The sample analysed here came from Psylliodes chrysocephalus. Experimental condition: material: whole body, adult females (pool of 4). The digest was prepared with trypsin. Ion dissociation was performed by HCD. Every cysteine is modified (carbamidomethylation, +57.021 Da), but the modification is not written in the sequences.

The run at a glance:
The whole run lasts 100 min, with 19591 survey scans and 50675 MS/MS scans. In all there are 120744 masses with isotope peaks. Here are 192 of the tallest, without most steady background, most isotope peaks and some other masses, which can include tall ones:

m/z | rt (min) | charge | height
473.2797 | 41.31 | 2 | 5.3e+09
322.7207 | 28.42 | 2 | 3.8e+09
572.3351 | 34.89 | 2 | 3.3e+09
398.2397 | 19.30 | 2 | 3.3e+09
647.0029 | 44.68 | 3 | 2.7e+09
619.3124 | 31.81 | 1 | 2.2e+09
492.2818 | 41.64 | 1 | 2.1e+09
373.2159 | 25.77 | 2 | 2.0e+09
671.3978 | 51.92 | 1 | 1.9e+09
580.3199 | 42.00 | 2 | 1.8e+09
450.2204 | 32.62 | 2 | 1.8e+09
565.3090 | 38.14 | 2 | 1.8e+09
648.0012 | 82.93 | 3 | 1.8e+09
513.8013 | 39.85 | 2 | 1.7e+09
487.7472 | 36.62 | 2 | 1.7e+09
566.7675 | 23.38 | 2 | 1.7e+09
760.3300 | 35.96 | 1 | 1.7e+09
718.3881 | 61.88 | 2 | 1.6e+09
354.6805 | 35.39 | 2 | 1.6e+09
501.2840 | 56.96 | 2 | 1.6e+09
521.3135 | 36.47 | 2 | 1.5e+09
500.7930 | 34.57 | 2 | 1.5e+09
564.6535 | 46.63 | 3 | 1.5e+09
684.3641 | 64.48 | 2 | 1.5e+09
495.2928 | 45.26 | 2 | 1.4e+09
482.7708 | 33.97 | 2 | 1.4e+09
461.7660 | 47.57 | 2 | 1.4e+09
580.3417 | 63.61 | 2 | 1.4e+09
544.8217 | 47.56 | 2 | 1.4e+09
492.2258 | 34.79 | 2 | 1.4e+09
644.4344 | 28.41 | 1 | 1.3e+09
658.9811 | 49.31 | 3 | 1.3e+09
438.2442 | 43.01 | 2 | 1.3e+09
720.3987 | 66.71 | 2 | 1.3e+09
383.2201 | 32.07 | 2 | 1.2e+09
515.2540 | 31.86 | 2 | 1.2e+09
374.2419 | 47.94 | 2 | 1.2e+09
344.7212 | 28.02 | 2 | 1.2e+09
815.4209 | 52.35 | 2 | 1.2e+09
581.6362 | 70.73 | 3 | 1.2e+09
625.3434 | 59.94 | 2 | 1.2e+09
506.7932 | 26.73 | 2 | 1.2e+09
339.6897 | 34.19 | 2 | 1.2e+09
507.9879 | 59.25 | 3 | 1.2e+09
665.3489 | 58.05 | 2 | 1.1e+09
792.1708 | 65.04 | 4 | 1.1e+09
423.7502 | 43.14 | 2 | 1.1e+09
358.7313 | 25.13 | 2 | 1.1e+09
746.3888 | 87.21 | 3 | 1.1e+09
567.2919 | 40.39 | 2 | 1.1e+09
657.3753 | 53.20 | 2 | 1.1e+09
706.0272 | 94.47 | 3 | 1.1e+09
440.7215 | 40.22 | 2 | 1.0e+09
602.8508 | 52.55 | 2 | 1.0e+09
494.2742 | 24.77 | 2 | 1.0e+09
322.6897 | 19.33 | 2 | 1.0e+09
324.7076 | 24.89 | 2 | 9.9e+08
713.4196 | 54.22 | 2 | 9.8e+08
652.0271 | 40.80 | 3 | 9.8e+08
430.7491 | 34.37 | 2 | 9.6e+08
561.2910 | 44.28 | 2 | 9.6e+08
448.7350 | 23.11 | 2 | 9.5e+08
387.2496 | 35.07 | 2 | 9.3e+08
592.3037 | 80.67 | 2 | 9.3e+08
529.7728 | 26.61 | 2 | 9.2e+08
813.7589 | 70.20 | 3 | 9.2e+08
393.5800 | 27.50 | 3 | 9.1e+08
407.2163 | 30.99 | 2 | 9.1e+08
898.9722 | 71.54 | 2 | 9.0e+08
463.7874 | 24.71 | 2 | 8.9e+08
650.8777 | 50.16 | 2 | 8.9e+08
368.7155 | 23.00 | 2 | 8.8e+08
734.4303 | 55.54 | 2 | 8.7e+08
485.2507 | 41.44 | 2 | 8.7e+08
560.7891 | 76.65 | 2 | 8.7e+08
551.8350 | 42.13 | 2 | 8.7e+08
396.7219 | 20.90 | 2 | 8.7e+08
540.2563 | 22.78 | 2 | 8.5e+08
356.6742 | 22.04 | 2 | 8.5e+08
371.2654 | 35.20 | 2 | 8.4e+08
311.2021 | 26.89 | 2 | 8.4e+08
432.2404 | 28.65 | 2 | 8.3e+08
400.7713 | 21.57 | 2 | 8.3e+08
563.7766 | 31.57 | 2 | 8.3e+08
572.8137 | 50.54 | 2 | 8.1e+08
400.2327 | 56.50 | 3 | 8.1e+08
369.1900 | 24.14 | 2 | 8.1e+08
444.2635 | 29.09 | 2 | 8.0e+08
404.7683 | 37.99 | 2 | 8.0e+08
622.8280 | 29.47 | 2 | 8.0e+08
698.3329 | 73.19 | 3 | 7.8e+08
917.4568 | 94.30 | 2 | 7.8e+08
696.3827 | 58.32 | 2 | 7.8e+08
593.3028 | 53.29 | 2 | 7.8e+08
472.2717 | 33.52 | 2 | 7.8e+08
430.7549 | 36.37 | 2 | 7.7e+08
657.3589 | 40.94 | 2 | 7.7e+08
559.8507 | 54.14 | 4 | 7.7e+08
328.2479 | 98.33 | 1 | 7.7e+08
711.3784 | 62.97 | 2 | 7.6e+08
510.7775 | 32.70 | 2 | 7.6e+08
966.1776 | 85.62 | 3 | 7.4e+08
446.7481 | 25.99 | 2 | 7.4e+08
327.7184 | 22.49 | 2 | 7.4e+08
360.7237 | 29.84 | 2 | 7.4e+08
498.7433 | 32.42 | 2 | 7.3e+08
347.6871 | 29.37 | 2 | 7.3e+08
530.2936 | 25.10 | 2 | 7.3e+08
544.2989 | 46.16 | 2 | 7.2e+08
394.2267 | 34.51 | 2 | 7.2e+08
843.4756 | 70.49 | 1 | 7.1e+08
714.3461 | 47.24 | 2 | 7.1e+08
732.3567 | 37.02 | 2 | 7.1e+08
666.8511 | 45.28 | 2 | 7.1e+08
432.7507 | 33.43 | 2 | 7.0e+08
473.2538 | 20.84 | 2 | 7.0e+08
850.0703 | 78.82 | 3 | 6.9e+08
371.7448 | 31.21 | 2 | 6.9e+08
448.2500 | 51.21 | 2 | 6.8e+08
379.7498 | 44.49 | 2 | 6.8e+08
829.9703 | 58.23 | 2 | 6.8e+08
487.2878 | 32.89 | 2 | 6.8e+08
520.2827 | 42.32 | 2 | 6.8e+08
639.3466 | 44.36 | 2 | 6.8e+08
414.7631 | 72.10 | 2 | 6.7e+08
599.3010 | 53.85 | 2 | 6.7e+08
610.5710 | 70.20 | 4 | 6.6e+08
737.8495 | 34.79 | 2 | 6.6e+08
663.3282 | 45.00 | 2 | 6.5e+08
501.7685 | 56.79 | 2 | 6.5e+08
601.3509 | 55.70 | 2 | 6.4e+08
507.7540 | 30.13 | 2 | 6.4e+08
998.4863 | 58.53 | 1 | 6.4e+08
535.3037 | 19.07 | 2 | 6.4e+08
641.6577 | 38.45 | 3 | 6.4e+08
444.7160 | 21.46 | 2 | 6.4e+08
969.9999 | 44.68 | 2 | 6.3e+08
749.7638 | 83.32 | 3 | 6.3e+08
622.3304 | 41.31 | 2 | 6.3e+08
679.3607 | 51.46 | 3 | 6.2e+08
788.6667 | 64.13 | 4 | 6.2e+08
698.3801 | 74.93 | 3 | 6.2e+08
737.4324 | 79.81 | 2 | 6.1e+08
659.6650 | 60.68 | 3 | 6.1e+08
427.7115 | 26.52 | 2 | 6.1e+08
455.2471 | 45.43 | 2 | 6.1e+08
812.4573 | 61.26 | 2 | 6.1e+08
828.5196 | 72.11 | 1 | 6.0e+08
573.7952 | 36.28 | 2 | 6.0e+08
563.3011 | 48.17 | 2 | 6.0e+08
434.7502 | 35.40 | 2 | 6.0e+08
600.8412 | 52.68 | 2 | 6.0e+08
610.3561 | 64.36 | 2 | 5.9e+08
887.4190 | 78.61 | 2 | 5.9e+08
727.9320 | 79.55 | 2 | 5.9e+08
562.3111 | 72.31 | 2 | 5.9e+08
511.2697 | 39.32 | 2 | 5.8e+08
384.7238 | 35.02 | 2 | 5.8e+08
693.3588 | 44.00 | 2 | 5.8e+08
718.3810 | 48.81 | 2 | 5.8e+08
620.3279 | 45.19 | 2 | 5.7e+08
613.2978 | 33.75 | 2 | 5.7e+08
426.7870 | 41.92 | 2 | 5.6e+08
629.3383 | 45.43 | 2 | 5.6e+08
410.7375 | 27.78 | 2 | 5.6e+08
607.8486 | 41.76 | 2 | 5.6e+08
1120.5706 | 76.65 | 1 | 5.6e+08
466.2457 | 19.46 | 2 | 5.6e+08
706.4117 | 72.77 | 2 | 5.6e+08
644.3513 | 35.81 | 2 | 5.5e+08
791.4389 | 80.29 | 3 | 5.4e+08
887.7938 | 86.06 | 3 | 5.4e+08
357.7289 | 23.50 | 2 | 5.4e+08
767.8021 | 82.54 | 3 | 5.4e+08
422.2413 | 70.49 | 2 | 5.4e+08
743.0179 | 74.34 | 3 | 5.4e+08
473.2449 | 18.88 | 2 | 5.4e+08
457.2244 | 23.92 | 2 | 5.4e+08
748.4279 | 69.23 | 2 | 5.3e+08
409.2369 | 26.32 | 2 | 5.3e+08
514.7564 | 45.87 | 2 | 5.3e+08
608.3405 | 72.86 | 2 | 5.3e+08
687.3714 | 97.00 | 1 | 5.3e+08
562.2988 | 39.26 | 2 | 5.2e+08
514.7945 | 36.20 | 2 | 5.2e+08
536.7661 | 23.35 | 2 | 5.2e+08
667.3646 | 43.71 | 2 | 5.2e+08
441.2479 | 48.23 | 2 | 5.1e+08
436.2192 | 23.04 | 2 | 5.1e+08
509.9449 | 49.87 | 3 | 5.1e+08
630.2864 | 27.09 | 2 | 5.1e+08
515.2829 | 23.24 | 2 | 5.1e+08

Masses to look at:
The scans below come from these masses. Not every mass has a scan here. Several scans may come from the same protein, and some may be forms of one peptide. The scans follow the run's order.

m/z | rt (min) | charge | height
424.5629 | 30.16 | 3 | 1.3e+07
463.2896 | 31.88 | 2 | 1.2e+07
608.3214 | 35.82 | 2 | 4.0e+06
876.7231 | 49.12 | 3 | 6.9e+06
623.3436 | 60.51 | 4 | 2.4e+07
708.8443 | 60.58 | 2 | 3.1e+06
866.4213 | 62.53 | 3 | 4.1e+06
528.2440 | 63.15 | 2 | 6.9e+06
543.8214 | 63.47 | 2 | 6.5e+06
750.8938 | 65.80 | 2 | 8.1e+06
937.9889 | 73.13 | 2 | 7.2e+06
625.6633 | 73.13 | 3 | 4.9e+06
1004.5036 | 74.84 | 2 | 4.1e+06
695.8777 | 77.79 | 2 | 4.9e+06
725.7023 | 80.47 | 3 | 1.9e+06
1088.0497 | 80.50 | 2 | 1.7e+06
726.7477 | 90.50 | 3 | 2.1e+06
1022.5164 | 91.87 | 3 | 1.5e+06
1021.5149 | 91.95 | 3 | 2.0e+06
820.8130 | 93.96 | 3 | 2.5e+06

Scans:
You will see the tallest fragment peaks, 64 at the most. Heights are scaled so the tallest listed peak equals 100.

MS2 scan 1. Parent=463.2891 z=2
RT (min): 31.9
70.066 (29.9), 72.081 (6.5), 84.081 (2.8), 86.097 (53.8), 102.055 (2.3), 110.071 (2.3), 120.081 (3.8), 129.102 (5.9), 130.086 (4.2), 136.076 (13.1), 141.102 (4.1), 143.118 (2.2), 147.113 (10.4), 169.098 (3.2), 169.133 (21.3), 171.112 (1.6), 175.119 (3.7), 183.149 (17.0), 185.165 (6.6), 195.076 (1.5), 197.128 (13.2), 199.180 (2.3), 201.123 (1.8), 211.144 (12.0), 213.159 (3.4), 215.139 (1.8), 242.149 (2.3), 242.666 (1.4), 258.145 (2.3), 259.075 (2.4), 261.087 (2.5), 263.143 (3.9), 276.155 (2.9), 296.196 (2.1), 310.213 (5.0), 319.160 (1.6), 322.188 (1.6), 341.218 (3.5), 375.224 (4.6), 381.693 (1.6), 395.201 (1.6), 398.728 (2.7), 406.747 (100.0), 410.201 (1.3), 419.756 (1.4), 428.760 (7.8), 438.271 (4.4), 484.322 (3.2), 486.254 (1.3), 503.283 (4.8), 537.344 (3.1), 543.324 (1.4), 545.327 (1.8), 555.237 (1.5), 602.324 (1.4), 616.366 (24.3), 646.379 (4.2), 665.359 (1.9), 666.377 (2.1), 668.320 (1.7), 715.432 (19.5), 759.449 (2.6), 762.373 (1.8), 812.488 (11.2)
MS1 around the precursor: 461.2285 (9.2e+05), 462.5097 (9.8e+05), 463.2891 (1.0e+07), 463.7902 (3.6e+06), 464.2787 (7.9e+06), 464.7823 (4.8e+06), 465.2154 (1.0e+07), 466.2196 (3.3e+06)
What each peak is:
147.113  y1 +K
276.155  y2 +E
375.224  y3 +V
503.283  y4 +Q
616.366  y5 +L
715.432  y6 +V
812.488  y7 +P
406.747  y7^2+
211.144  b2 +LP
310.213  b3 +V
129.102  y1-H2O
130.086  y1-NH3
258.145  y2-H2O
486.254  y4-NH3
183.149  a2
169.133  PV-CO internal
185.165  VL-CO internal
197.128  PV internal
213.159  VL internal
242.149  LQ internal
341.218  VLQ internal
438.271  PVLQ internal
666.377  PVLQVE internal
70.066  immonium P
72.081  immonium V
84.081  immonium K-NH3
86.097  immonium L/I
102.055  immonium E
Match: LPVLQVEK (90%)

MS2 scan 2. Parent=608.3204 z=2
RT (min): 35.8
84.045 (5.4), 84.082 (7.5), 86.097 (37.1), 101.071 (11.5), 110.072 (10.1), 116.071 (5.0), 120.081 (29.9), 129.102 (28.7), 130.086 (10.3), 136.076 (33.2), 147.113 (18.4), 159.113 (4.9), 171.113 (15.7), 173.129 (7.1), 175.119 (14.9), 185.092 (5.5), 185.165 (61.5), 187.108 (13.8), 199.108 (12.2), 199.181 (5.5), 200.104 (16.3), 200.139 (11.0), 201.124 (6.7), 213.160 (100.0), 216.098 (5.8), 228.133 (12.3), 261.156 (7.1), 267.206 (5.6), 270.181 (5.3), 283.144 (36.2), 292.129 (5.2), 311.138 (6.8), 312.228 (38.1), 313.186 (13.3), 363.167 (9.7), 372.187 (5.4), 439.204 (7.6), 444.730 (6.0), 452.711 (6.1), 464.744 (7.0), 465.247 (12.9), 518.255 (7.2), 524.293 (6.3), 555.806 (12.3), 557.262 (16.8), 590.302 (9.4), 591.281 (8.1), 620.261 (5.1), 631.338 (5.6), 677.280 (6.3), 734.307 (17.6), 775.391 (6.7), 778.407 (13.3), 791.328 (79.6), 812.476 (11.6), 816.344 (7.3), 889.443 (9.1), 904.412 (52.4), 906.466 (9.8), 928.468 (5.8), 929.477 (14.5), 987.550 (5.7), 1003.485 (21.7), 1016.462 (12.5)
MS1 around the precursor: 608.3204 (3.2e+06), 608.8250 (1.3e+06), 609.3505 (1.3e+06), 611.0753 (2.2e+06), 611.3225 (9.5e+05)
What each peak is:
175.119  y1 +R
620.261  y5
677.280  y6 +G
734.307  y7 +G
791.328  y8 +G
904.412  y9 +I
452.711  y9^2+
1003.485  y10 +V
213.160  b2 +VL
312.228  b3 +V
185.165  a2
171.113  IG internal
228.133  IGG internal
270.181  VIG internal
86.097  immonium L/I
Match: VLVIGGGPCGMR (98%)
From: F-actin monooxygenase (PSYICH_LOCUS3089, A0A9P0G9X8)

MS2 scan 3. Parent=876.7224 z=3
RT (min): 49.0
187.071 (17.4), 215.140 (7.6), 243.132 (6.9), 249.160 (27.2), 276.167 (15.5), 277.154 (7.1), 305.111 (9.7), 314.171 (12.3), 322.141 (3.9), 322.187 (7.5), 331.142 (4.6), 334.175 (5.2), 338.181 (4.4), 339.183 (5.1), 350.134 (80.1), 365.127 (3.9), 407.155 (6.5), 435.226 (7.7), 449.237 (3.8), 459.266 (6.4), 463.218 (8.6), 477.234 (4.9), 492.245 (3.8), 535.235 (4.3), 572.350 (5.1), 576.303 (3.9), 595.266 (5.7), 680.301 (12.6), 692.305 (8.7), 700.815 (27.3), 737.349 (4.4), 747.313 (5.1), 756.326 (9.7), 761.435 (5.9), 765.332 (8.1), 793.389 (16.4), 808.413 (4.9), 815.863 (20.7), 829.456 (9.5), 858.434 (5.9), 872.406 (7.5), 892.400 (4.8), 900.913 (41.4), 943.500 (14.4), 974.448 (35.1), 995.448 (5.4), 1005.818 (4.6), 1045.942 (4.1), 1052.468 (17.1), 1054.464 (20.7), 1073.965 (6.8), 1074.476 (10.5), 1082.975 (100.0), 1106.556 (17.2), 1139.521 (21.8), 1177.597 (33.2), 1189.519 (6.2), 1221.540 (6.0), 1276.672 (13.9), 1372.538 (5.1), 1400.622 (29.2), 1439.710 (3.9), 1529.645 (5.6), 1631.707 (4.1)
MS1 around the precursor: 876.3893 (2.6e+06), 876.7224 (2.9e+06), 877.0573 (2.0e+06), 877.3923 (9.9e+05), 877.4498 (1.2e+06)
What each peak is:
276.167  y2 +TR
680.301  y6
793.389  y7 +I
995.448  y9 +SD
1052.468  y10 +G
1189.519  y11 +H
595.266  y11^2+
1400.622  y13 +PN
700.815  y13^2+
765.332  y14^2+ +E
815.863  y15^2+ +T
872.406  y16^2+ +L
900.913  y17^2+ +G
1054.464  y19^2+ +CF
1082.975  y20^2+ +G
1139.521  y21^2+ +I
187.071  b2 +GE
350.134  b3 +Y
463.218  b4 +I
692.305  y13-NH3^2+
756.326  y14-H2O^2+
892.400  y17-NH3^2+
1045.942  y19-NH3^2+
1073.965  y20-H2O^2+
322.141  a3
435.226  a4
215.140  LT internal
249.160  YI-CO internal
277.154  YI internal
331.142  IGC internal
334.175  YIG internal
365.127  GCF internal
1074.476  y20-H2O^2+ iso1
Match: GEYIGCFGLTEPNHGSDIGSMETR picked at isotope +1 (99%)
From: glutaryl-CoA dehydrogenase (ETF) (PSYICH_LOCUS12189, A0A9P0D6V2)

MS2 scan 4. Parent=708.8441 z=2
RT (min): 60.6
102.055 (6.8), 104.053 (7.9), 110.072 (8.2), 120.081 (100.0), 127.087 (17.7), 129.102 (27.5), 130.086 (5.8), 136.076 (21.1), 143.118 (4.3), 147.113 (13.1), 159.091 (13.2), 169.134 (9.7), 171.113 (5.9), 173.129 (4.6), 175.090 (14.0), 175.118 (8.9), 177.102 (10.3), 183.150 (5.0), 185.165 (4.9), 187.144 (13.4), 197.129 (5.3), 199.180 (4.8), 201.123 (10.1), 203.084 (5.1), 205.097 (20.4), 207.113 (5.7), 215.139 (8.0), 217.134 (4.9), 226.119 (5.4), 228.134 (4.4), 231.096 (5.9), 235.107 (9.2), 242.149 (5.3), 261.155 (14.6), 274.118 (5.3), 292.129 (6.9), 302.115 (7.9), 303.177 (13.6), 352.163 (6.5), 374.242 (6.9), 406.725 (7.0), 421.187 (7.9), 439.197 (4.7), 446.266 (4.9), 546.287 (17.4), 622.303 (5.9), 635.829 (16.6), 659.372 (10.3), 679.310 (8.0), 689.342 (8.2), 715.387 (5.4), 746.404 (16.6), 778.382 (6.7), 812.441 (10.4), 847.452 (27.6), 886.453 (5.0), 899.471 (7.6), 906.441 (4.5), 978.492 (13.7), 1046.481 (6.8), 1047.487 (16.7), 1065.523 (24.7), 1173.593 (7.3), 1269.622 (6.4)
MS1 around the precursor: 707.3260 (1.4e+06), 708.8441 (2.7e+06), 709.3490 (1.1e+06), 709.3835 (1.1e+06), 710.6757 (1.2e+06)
What each peak is:
147.113  y1 +K
261.155  y2 +N
374.242  y3 +I
546.287  y5 +GD
659.372  y6 +L
746.404  y7 +S
847.452  y8 +T
978.492  y9 +M
1065.523  y10 +S
1269.622  y12 +GF
205.097  b2 +FG
352.163  b3 +F
439.197  b4 +S
129.102  y1-H2O
130.086  y1-NH3
421.187  b4-H2O
177.102  a2
143.118  LG-CO internal
171.113  LG internal
173.129  SL-CO internal
201.123  SL internal
207.113  FS-CO internal
228.134  IN internal
235.107  FS internal
274.118  GFS-H2O internal
292.129  GFS internal
104.053  immonium M
120.081  immonium F
Match: FGFSMTSLGDINK (99%)
From: Integrin alpha-PS1 (PSYICH_LOCUS12391, A0A9P0D4U8)

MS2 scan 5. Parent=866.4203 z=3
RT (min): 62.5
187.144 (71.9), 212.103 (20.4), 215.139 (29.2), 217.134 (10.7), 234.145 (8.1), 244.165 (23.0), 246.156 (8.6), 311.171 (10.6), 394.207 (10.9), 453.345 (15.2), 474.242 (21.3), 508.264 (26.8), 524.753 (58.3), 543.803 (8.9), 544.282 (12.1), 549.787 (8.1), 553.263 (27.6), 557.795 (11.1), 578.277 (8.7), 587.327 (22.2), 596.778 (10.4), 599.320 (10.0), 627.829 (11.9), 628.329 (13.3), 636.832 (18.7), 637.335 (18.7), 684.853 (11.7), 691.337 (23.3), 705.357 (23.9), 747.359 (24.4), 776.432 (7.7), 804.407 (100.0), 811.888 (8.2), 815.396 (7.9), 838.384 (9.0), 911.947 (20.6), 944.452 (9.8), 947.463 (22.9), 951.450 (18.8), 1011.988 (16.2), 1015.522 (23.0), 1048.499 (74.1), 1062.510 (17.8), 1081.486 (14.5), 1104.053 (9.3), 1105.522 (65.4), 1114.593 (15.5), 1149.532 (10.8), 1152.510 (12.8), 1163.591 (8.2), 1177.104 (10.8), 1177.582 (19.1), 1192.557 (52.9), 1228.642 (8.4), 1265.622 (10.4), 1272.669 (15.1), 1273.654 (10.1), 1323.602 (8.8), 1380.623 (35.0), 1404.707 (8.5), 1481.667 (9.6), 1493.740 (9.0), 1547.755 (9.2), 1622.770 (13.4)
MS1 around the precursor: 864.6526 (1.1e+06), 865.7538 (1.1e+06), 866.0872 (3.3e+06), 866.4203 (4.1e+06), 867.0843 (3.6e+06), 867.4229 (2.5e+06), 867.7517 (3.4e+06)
What each peak is:
246.156  y2 +AR
474.242  y4 +NN
587.327  y5 +L
747.359  y6 +C
951.450  y8 +FG
1048.499  y9 +P
524.753  y9^2+
1105.522  y10 +G
553.263  y10^2+
1192.557  y11 +S
596.778  y11^2+
1323.602  y12 +M
1380.623  y13 +G
1481.667  y14 +T
691.337  b6
1015.522  b9 +LPN
508.264  b9^2+
1114.593  b10 +V
557.795  b10^2+
1272.669  b12 +TG
636.832  b12^2+
1547.755  b15 +MSG
944.452  y18-NH3^2+
599.320  b11-H2O^2+
627.829  b12-H2O^2+
628.329  b12-NH3^2+
212.103  PN internal
311.171  PNV internal
705.357  PEDHLL internal
637.335  b12^2+ iso1
Match: VPEDHLLPNVTGMSGPFGCLNNAR picked at isotope +2 (99%)
From: glutaryl-CoA dehydrogenase (ETF) (PSYICH_LOCUS12189, A0A9P0D6V2)

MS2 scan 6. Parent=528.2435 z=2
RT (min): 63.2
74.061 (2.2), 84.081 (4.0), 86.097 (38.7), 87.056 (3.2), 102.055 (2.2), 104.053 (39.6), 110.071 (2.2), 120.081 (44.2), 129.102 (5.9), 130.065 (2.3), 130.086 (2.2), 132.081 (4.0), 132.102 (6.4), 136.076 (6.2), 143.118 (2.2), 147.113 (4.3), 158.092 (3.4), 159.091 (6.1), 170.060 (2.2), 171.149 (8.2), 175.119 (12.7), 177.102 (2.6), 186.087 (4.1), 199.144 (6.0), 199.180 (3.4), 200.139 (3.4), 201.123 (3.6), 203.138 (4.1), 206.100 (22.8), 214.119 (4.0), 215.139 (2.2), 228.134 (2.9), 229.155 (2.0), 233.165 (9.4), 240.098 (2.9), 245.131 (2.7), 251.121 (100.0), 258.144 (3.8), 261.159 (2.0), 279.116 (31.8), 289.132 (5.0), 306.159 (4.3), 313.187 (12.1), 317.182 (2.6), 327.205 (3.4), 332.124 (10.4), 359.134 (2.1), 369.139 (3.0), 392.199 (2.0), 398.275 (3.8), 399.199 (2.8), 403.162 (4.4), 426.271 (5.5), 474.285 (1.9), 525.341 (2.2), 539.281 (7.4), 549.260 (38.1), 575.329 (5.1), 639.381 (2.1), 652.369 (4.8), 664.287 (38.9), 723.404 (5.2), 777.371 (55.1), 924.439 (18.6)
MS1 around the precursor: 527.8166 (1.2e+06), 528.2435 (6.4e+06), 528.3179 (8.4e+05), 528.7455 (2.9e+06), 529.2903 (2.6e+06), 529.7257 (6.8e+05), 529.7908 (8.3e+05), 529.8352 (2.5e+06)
What each peak is:
175.119  y1 +R
306.159  y2 +M
549.260  y4 +GW
664.287  y5 +D
777.371  y6 +L
924.439  y7 +F
279.116  b2 +MF
392.199  b3 +L
158.092  y1-NH3
289.132  y2-NH3
251.121  a2
233.165  FL-CO internal
261.159  FL internal
359.134  DGW internal
86.097  immonium L/I
104.053  immonium M
120.081  immonium F
159.091  immonium W
Match: MFLDGWMR (99%)
From: 4-coumarate--CoA ligase (PSYICH_LOCUS8613, A0A9P0GCQ5)

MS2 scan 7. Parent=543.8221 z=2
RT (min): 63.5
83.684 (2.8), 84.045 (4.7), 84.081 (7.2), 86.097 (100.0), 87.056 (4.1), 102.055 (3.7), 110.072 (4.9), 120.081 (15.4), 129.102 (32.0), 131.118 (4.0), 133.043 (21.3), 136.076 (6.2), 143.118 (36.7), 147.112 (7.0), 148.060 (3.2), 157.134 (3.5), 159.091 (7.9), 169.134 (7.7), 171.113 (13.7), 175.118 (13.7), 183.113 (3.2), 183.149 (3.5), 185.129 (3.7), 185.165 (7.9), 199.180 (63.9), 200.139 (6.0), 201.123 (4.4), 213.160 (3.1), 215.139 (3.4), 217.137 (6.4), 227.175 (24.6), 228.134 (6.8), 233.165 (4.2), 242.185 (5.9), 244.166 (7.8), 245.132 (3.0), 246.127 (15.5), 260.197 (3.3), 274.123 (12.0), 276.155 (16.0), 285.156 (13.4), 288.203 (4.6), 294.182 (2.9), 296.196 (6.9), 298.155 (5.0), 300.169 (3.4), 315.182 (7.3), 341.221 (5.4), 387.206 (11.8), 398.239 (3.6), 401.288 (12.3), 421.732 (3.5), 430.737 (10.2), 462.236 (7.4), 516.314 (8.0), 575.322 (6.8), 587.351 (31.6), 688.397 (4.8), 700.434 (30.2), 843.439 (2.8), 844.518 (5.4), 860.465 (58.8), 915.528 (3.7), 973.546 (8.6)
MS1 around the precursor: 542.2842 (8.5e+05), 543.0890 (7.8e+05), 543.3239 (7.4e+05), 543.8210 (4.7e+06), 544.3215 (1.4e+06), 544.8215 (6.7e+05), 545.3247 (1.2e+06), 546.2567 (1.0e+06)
What each peak is:
175.118  y1 +R
288.203  y2 +I
401.288  y3 +I
516.314  y4 +D
587.351  y5 +A
294.182  y5^2+
700.434  y6 +L
860.465  y7 +C
430.737  y7^2+
973.546  y8 +L
227.175  b2 +IL
387.206  b3 +C
843.439  y7-NH3
421.732  y7-H2O^2+
199.180  a2
157.134  LA-CO internal
185.129  LA internal
246.127  LC-CO internal
274.123  LC internal
86.097  immonium L/I
133.043  immonium C(cam)
Match: ILCLADIIR (99%)
From: Protein kinase DC2 (PSYICH_LOCUS7261, A0A9P0CWE0)

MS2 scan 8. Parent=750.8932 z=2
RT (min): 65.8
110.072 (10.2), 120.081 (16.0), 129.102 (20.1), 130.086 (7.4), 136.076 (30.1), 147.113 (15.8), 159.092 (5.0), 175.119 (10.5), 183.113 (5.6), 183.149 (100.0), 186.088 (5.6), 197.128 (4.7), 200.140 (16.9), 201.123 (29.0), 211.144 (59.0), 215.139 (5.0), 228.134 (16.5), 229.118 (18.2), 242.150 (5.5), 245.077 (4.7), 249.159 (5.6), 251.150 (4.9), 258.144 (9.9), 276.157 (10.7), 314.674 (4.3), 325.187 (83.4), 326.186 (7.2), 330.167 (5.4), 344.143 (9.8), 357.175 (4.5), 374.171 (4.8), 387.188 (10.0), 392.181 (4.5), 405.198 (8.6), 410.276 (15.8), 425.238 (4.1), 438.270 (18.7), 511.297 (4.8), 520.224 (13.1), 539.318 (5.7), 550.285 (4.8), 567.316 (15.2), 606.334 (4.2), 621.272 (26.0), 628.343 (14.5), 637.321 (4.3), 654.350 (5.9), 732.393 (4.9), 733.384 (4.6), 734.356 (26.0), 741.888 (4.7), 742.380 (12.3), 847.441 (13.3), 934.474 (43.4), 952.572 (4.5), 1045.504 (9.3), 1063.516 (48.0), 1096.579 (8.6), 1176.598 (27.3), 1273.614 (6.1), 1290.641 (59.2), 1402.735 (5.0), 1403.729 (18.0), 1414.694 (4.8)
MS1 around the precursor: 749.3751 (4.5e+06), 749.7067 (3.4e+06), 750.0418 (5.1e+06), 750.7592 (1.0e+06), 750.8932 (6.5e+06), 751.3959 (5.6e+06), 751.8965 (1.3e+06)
What each peak is:
147.113  y1 +K
276.157  y2 +E
405.198  y3 +E
520.224  y4 +D
621.272  y5 +T
734.356  y6 +L
847.441  y7 +L
934.474  y8 +S
1063.516  y9 +E
1176.598  y10 +L
1290.641  y11 +N
1403.729  y12 +L
211.144  b2 +PL
325.187  b3 +N
438.270  b4 +L
567.316  b5 +E
654.350  b6 +S
1096.579  b10
129.102  y1-H2O
130.086  y1-NH3
258.144  y2-H2O
387.188  y3-H2O
1045.504  y9-H2O
1273.614  y11-NH3
550.285  b5-NH3
637.321  b6-NH3
183.149  a2
410.276  a4
539.318  a5
741.888  prec-H2O^2+
742.380  prec-NH3^2+
183.113  SL-H2O internal
197.128  LT-H2O internal
200.140  LN-CO internal
201.123  SL internal
215.139  LT internal
228.134  LN internal
245.077  DE internal
330.167  LES internal
357.175  NLE internal
Match: PLNLESLLTDEEK (99%)
From: glutaryl-CoA dehydrogenase (ETF) (PSYICH_LOCUS12189, A0A9P0D6V2)

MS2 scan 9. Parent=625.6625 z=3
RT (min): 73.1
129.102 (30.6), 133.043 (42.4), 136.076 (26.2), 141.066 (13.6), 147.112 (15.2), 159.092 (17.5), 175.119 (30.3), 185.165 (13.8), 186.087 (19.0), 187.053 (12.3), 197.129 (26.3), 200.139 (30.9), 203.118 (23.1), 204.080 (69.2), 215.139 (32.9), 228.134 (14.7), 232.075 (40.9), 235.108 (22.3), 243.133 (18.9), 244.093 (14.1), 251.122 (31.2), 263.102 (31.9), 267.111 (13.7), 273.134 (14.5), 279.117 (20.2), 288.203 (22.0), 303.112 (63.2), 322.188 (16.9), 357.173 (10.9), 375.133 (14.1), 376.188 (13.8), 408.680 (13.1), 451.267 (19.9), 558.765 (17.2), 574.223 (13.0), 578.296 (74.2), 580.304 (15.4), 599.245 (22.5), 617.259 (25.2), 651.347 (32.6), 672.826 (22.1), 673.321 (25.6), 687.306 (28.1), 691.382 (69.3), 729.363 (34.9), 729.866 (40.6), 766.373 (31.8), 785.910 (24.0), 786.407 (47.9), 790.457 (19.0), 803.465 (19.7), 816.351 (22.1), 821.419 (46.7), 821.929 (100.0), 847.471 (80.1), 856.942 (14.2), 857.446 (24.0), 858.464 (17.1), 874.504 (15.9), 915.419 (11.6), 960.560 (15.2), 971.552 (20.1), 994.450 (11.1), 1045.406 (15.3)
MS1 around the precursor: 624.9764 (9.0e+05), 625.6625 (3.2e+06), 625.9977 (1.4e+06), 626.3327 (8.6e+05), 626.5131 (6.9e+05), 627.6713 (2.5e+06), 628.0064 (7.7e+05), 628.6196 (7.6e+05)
What each peak is:
147.112  y1 +K
578.296  y5
691.382  y6 +L
847.471  y8 +GV
960.560  y9 +L
243.133  b2 +EI
617.259  b5 +MNE
915.419  b8 +IGQ
129.102  y1-H2O
599.245  b5-H2O
215.139  a2
357.173  NEI internal
375.133  MNE internal
133.043  immonium C(cam)
Match: EIMNEIGQLGVLGCTLK (99%)
From: glutaryl-CoA dehydrogenase (ETF) (PSYICH_LOCUS12189, A0A9P0D6V2)

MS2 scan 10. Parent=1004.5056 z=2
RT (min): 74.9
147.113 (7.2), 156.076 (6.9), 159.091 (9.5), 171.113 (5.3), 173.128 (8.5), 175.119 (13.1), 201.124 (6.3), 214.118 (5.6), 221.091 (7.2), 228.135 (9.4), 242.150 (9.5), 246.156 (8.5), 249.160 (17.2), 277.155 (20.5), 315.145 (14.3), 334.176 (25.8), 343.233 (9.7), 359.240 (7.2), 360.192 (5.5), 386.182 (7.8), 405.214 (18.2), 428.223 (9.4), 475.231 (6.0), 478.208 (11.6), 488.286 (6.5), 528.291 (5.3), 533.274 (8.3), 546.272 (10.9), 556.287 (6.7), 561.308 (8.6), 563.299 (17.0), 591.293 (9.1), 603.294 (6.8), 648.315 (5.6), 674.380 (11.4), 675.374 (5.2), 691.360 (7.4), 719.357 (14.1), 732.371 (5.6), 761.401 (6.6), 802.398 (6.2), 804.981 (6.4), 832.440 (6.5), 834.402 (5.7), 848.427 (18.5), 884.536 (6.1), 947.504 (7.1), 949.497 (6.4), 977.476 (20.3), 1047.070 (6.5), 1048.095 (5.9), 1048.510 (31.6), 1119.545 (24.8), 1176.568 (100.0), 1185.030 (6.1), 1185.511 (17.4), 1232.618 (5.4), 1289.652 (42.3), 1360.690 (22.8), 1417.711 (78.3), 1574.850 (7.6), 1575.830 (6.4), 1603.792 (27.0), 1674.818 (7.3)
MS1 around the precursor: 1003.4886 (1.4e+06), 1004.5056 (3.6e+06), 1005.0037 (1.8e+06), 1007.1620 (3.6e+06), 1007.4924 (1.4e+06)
What each peak is:
175.119  y1 +R
246.156  y2 +A
359.240  y3 +I
488.286  y4 +E
761.401  y6 +CL
848.427  y7 +S
977.476  y8 +E
1048.510  y9 +A
1119.545  y10 +A
1176.568  y11 +G
1289.652  y12 +L
1360.690  y13 +A
1417.711  y14 +G
1603.792  y15 +W
802.398  y15^2+
1674.818  y16 +A
221.091  b2 +YG
334.176  b3 +I
405.214  b4 +A
591.293  b5 +W
648.315  b6 +G
719.357  b7 +A
832.440  b8 +L
563.299  a5
691.360  a7
171.113  GI internal
242.150  GIA internal
315.145  AWG internal
386.182  AWGA internal
159.091  immonium W
Match: YGIAWGALGAAESCLEIAR (99%)
From: glutaryl-CoA dehydrogenase (ETF) (PSYICH_LOCUS12189, A0A9P0D6V2)

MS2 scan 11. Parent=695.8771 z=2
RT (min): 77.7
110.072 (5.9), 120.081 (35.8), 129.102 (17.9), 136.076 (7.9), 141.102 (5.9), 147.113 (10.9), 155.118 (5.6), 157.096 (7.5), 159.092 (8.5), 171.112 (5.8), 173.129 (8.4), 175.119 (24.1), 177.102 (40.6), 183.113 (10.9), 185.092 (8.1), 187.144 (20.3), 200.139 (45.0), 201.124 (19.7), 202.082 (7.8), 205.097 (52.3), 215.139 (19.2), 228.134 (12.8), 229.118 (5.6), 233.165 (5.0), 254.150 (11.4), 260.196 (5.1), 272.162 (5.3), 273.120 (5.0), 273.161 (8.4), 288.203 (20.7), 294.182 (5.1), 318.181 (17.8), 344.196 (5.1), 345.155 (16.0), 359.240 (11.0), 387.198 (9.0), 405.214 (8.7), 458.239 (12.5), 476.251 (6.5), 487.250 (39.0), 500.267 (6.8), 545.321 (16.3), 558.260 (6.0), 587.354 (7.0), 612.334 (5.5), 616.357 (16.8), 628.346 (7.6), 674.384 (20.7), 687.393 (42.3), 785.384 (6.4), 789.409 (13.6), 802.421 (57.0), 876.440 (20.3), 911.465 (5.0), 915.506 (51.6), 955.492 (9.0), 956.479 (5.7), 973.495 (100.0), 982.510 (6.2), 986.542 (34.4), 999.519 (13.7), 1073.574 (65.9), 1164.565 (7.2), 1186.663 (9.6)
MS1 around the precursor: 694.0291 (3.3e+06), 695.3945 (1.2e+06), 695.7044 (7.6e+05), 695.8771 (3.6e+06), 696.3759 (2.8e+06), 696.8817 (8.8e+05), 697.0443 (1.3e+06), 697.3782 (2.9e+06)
What each peak is:
175.119  y1 +R
288.203  y2 +I
359.240  y3 +A
545.321  y4 +W
616.357  y5 +A
687.393  y6 +A
802.421  y7 +D
915.506  y8 +L
986.542  y9 +A
1073.574  y10 +S
1186.663  y11 +L
205.097  b2 +GF
318.181  b3 +L
405.214  b4 +S
476.251  b5 +A
387.198  b4-H2O
458.239  b5-H2O
177.102  a2
173.129  LS-CO internal
183.113  LS-H2O internal
201.124  LS internal
229.118  LD internal
254.150  LSA-H2O internal
272.162  LSA internal
120.081  immonium F
159.092  immonium W
Match: GFLSALDAAWAIR (99%)
From: F-actin monooxygenase (PSYICH_LOCUS3089, A0A9P0G9X8)

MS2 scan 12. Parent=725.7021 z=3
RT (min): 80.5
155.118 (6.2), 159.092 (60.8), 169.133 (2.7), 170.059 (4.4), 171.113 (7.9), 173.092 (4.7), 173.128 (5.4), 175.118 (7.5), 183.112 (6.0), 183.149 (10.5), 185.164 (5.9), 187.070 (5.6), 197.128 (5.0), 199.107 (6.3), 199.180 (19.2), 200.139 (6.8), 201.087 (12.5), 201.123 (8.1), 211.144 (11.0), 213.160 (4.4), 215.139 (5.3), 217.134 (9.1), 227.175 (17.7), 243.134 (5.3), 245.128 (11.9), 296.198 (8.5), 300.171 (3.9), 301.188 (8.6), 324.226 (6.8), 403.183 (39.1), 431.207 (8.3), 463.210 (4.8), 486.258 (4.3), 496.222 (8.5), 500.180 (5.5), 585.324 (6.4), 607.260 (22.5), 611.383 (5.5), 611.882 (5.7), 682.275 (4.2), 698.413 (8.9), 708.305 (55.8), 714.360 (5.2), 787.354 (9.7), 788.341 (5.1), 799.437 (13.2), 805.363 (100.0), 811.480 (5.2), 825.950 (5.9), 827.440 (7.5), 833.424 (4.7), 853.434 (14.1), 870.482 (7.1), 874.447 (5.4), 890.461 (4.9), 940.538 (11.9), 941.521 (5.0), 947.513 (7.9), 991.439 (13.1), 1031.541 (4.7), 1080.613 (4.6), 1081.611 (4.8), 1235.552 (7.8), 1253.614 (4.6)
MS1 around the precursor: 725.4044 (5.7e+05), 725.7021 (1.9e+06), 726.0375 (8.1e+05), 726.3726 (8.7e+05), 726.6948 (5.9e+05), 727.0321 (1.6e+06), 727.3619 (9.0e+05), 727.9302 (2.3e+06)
What each peak is:
175.118  y1 +R
463.210  y4 +GCA
607.260  y6 +GS
708.305  y7 +T
805.363  y8 +P
403.183  y8^2+
991.439  y9 +W
496.222  y9^2+
1235.552  y11 +PF
227.175  b2 +IL
585.324  b6
698.413  b7 +L
811.480  b8 +L
940.538  b9 +E
787.354  y8-H2O
788.341  y8-NH3
199.180  a2
171.113  PT-CO internal
173.128  SL-CO internal
183.112  SL-H2O internal
185.164  LV-CO internal
199.107  PT internal
201.123  SL internal
213.160  LV internal
215.139  LE-CO internal
217.134  PF-CO internal
243.134  LE internal
245.128  PF internal
431.207  PFW internal
159.092  immonium W
Match: ILVGDSLLEPFWPTGSGCAR (99%)
From: F-actin monooxygenase (PSYICH_LOCUS3089, A0A9P0G9X8)

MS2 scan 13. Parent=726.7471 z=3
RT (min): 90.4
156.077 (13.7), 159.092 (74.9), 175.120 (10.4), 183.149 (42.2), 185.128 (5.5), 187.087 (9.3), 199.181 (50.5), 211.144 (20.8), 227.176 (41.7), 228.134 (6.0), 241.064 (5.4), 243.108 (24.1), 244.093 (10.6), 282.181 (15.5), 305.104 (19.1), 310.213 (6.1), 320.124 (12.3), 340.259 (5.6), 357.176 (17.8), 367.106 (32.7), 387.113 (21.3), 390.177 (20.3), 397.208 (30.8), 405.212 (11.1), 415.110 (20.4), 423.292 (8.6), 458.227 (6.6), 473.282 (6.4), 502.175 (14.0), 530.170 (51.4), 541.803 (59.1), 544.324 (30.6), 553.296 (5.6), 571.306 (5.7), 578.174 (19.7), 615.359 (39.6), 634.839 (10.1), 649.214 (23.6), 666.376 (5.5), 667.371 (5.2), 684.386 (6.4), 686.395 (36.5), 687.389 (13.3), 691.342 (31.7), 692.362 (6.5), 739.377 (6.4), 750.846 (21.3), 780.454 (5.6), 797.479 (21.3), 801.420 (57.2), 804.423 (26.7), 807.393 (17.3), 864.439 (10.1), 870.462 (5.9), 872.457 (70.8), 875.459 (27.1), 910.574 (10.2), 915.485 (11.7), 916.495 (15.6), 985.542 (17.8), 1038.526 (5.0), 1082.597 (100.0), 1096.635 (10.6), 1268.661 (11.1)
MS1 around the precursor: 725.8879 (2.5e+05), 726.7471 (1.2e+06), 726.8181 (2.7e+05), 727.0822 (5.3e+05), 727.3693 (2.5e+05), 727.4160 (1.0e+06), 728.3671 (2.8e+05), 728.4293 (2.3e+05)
What each peak is:
175.120  y1 +R
473.282  y4 +NLA
544.324  y5 +A
615.359  y6 +A
686.395  y7 +A
801.420  y8 +D
872.457  y9 +A
985.542  y10 +L
1082.597  y11 +P
541.803  y11^2+
1268.661  y12 +W
634.839  y12^2+
227.176  b2 +II
340.259  b3 +I
797.479  b7
910.574  b8 +L
1096.635  b9 +W
804.423  y15-NH3^2+
423.292  b4-H2O
780.454  b7-NH3
199.181  a2
183.149  PL-CO internal
185.128  LA internal
211.144  PL internal
228.134  LN internal
244.093  NE internal
282.181  PLA internal
357.176  LNE internal
397.208  PLAD internal
458.227  TLNE internal
159.092  immonium W
Match: IIITLNELWPLADAAANLAR (99%)
From: 4-coumarate--CoA ligase (PSYICH_LOCUS8613, A0A9P0GCQ5)

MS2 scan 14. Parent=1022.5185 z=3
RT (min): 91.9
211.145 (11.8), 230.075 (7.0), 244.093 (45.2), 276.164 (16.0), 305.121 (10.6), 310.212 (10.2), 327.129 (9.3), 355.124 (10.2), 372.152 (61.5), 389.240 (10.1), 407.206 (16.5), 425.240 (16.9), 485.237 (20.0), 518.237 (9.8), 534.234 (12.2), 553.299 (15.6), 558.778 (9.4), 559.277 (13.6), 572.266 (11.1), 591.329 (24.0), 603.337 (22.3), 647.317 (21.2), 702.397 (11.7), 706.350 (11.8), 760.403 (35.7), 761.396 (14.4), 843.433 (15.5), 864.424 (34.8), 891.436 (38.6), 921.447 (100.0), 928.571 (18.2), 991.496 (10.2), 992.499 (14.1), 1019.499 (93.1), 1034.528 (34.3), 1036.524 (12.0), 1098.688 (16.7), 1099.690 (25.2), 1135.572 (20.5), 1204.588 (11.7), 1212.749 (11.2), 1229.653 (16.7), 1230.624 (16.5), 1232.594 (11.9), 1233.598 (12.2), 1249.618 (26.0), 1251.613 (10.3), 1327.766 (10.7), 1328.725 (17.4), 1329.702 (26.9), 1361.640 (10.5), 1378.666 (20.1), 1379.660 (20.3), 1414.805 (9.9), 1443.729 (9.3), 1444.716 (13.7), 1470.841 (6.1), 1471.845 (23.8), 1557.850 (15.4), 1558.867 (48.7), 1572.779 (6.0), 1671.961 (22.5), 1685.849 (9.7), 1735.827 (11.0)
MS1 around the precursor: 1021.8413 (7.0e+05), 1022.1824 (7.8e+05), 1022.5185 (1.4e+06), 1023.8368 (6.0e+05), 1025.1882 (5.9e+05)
What each peak is:
276.164  y2 +TR
407.206  y3 +M
591.329  y5 +AL
706.350  y6 +D
864.424  y8 +GT
921.447  y9 +G
1034.528  y10 +L
1135.572  y11 +T
1249.618  y12 +N
1378.666  y13 +E
1735.827  y16 +DQ[Deamidated]L
534.234  b4
647.317  b5 +I
760.403  b6 +L
891.436  b7 +M
1019.499  b8 +Q
558.778  b9^2+ +P
1229.653  b10 +L
1328.725  b11 +V
1443.729  b12 +D
1572.779  b13 +Q[Deamidated]
1685.849  b14 +L
843.433  b14^2+
559.277  y11-H2O^2+
1232.594  y12-NH3
1361.640  y13-NH3
211.145  PL internal
244.093  EN internal
310.212  PLV internal
425.240  PLVD internal
1233.598  y12-NH3 iso1
1379.660  y13 iso1
Match: DRFDILMQPLVDQ[Deamidated]LENTLGGTDALMTR picked at isotope +2 (70%) or DRFDILMQPLVDQLENTLGGTDALMTR picked at isotope +3 (15%)
From: HEAT repeat-containing protein 1 (PSYICH_LOCUS5730, A0A9P0CTU5)

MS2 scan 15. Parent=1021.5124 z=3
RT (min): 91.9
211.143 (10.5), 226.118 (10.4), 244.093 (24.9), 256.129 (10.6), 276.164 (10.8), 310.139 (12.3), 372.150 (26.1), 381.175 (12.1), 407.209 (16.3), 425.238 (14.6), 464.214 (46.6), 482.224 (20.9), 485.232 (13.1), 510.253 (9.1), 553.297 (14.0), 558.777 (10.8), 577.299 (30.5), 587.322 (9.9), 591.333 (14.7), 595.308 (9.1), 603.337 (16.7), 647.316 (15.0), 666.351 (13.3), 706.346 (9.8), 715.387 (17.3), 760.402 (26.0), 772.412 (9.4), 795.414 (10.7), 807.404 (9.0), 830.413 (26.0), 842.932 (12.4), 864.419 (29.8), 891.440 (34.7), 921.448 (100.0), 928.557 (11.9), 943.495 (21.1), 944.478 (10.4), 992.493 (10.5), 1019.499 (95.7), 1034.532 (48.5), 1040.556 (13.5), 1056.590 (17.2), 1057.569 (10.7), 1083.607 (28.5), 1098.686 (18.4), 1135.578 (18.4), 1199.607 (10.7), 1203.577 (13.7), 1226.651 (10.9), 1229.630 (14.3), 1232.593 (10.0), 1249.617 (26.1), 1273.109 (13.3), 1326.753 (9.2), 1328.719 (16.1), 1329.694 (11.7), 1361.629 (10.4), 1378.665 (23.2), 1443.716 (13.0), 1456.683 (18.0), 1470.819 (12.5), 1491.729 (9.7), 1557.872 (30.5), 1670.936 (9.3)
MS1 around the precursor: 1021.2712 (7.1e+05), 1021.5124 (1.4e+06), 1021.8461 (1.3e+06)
What each peak is:
276.164  y2 +TR
407.209  y3 +M
591.333  y5 +AL
706.346  y6 +D
807.404  y7 +T
864.419  y8 +G
921.448  y9 +G
1034.532  y10 +L
1135.578  y11 +T
1249.617  y12 +N
1378.665  y13 +E
1491.729  y14 +L
647.316  b5
760.402  b6 +L
891.440  b7 +M
1019.499  b8 +Q
510.253  b8^2+
558.777  b9^2+ +P
1229.630  b10 +L
1328.719  b11 +V
1443.716  b12 +D
842.932  b14^2+ +QL
1232.593  y12-NH3
1361.629  y13-NH3
1199.607  y22-H2O^2+
211.143  PL internal
226.118  QP internal
244.093  DQ internal
425.238  PLVD internal
485.232  QLEN internal
553.297  PLVDQ internal
Match: DRFDILMQPLVDQLENTLGGTDALMTR (99%)
From: HEAT repeat-containing protein 1 (PSYICH_LOCUS5730, A0A9P0CTU5)

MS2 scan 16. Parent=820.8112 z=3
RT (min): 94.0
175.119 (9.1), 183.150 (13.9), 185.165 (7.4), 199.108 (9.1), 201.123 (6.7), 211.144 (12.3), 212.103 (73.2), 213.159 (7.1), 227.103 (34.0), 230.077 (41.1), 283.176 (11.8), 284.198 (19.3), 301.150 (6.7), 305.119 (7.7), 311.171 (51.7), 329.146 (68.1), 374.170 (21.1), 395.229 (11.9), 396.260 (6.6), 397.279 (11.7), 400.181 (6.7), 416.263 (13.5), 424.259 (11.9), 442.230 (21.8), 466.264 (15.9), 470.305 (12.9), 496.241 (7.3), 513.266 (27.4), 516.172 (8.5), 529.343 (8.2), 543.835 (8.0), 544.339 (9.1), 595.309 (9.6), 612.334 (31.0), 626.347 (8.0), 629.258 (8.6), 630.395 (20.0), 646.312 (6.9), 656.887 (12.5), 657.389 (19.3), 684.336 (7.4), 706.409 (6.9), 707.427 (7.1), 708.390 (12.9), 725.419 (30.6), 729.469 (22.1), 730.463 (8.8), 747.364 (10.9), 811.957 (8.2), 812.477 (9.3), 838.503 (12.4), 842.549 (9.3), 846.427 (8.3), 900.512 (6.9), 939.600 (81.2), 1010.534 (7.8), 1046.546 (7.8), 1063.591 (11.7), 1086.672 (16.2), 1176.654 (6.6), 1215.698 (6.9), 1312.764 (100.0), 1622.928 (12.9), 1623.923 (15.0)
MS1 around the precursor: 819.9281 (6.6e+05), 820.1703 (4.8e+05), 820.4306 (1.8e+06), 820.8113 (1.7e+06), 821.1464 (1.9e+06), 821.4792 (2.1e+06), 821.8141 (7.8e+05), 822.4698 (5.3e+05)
What each peak is:
175.119  y1 +R
416.263  y4 +GAL
529.343  y5 +L
630.395  y6 +T
729.469  y7 +V
842.549  y8 +I
939.600  y9 +P
470.305  y9^2+
1086.672  y10 +F
543.835  y10^2+
1215.698  y11 +E
1312.764  y12 +P
656.887  y12^2+
1622.928  y15 +PNV
811.957  y15^2+
230.077  b2 +ND
329.146  b3 +V
442.230  b4 +I
513.266  b5 +A
612.334  b6 +V
725.419  b7 +L
838.503  b8 +L
496.241  b5-NH3
595.309  b6-NH3
708.390  b7-NH3
301.150  a3
183.150  LP-CO internal
185.165  VI-CO internal
199.108  PE-CO internal
201.123  VT internal
211.144  LP internal
212.103  PN internal
213.159  VI internal
227.103  PE internal
284.198  VIA internal
311.171  PNV internal
374.170  PEF internal
397.279  IAVL internal
424.259  LPNV internal
684.336  PNVPEF internal
544.339  y10^2+ iso1
657.389  y12^2+ iso1
1623.923  y15 iso1
Match: NDVIAVLLPNVPEFPIVTLGALR (99%)
From: 4-coumarate--CoA ligase (PSYICH_LOCUS8613, A0A9P0GCQ5)

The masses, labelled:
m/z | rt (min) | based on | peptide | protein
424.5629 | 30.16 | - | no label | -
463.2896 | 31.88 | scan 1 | LPVLQVEK | -
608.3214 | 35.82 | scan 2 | VLVIGGGPCGMR | F-actin monooxygenase (A0A9P0G9X8)
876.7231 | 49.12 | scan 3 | GEYIGCFGLTEPNHGSDIGSMETR picked at isotope +1 | glutaryl-CoA dehydrogenase (ETF) (A0A9P0D6V2)
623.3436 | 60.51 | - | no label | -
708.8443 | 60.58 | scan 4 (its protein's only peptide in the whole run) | FGFSMTSLGDINK | Integrin alpha-PS1 (A0A9P0D4U8) (rests on one peptide)
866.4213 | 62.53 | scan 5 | VPEDHLLPNVTGMSGPFGCLNNAR picked at isotope +2 | glutaryl-CoA dehydrogenase (ETF) (A0A9P0D6V2)
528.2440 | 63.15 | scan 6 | MFLDGWMR | 4-coumarate--CoA ligase (A0A9P0GCQ5)
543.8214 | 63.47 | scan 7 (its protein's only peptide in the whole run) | ILCLADIIR | Protein kinase DC2 (A0A9P0CWE0) (rests on one peptide)
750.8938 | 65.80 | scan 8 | PLNLESLLTDEEK | glutaryl-CoA dehydrogenase (ETF) (A0A9P0D6V2)
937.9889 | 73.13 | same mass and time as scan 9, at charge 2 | EIMNEIGQLGVLGCTLK | glutaryl-CoA dehydrogenase (ETF) (A0A9P0D6V2)
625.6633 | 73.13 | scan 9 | EIMNEIGQLGVLGCTLK | glutaryl-CoA dehydrogenase (ETF) (A0A9P0D6V2)
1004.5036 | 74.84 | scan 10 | YGIAWGALGAAESCLEIAR | glutaryl-CoA dehydrogenase (ETF) (A0A9P0D6V2)
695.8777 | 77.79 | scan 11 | GFLSALDAAWAIR | F-actin monooxygenase (A0A9P0G9X8)
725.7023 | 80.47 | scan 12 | ILVGDSLLEPFWPTGSGCAR | F-actin monooxygenase (A0A9P0G9X8)
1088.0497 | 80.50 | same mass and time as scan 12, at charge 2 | ILVGDSLLEPFWPTGSGCAR | F-actin monooxygenase (A0A9P0G9X8)
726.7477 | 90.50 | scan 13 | IIITLNELWPLADAAANLAR | 4-coumarate--CoA ligase (A0A9P0GCQ5)
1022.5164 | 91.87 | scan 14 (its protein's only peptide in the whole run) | DRFDILMQPLVDQ[Deamidated]LENTLGGTDALMTR picked at isotope +2 (uncertain) | HEAT repeat-containing protein 1 (A0A9P0CTU5) (rests on one peptide)
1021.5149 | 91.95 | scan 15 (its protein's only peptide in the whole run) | DRFDILMQPLVDQLENTLGGTDALMTR | HEAT repeat-containing protein 1 (A0A9P0CTU5) (rests on one peptide)
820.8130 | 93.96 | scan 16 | NDVIAVLLPNVPEFPIVTLGALR | 4-coumarate--CoA ligase (A0A9P0GCQ5)

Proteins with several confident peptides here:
- Scans 2, 11 and 12: 3 peptides of F-actin monooxygenase (PSYICH_LOCUS3089, A0A9P0G9X8). These scans cover residues 101-112 and 403-435 of its 2873 residues.
- Scans 3, 5, 8, 9 and 10: 5 peptides of glutaryl-CoA dehydrogenase (ETF) (PSYICH_LOCUS12189, A0A9P0D6V2). These scans cover residues 42-54, 84-100, 160-183 and 262-304 of its 425 residues.
- Scans 6, 13 and 16: 3 peptides of 4-coumarate--CoA ligase (PSYICH_LOCUS8613, A0A9P0GCQ5). These scans cover residues 102-124, 152-171 and 445-452 of its 575 residues.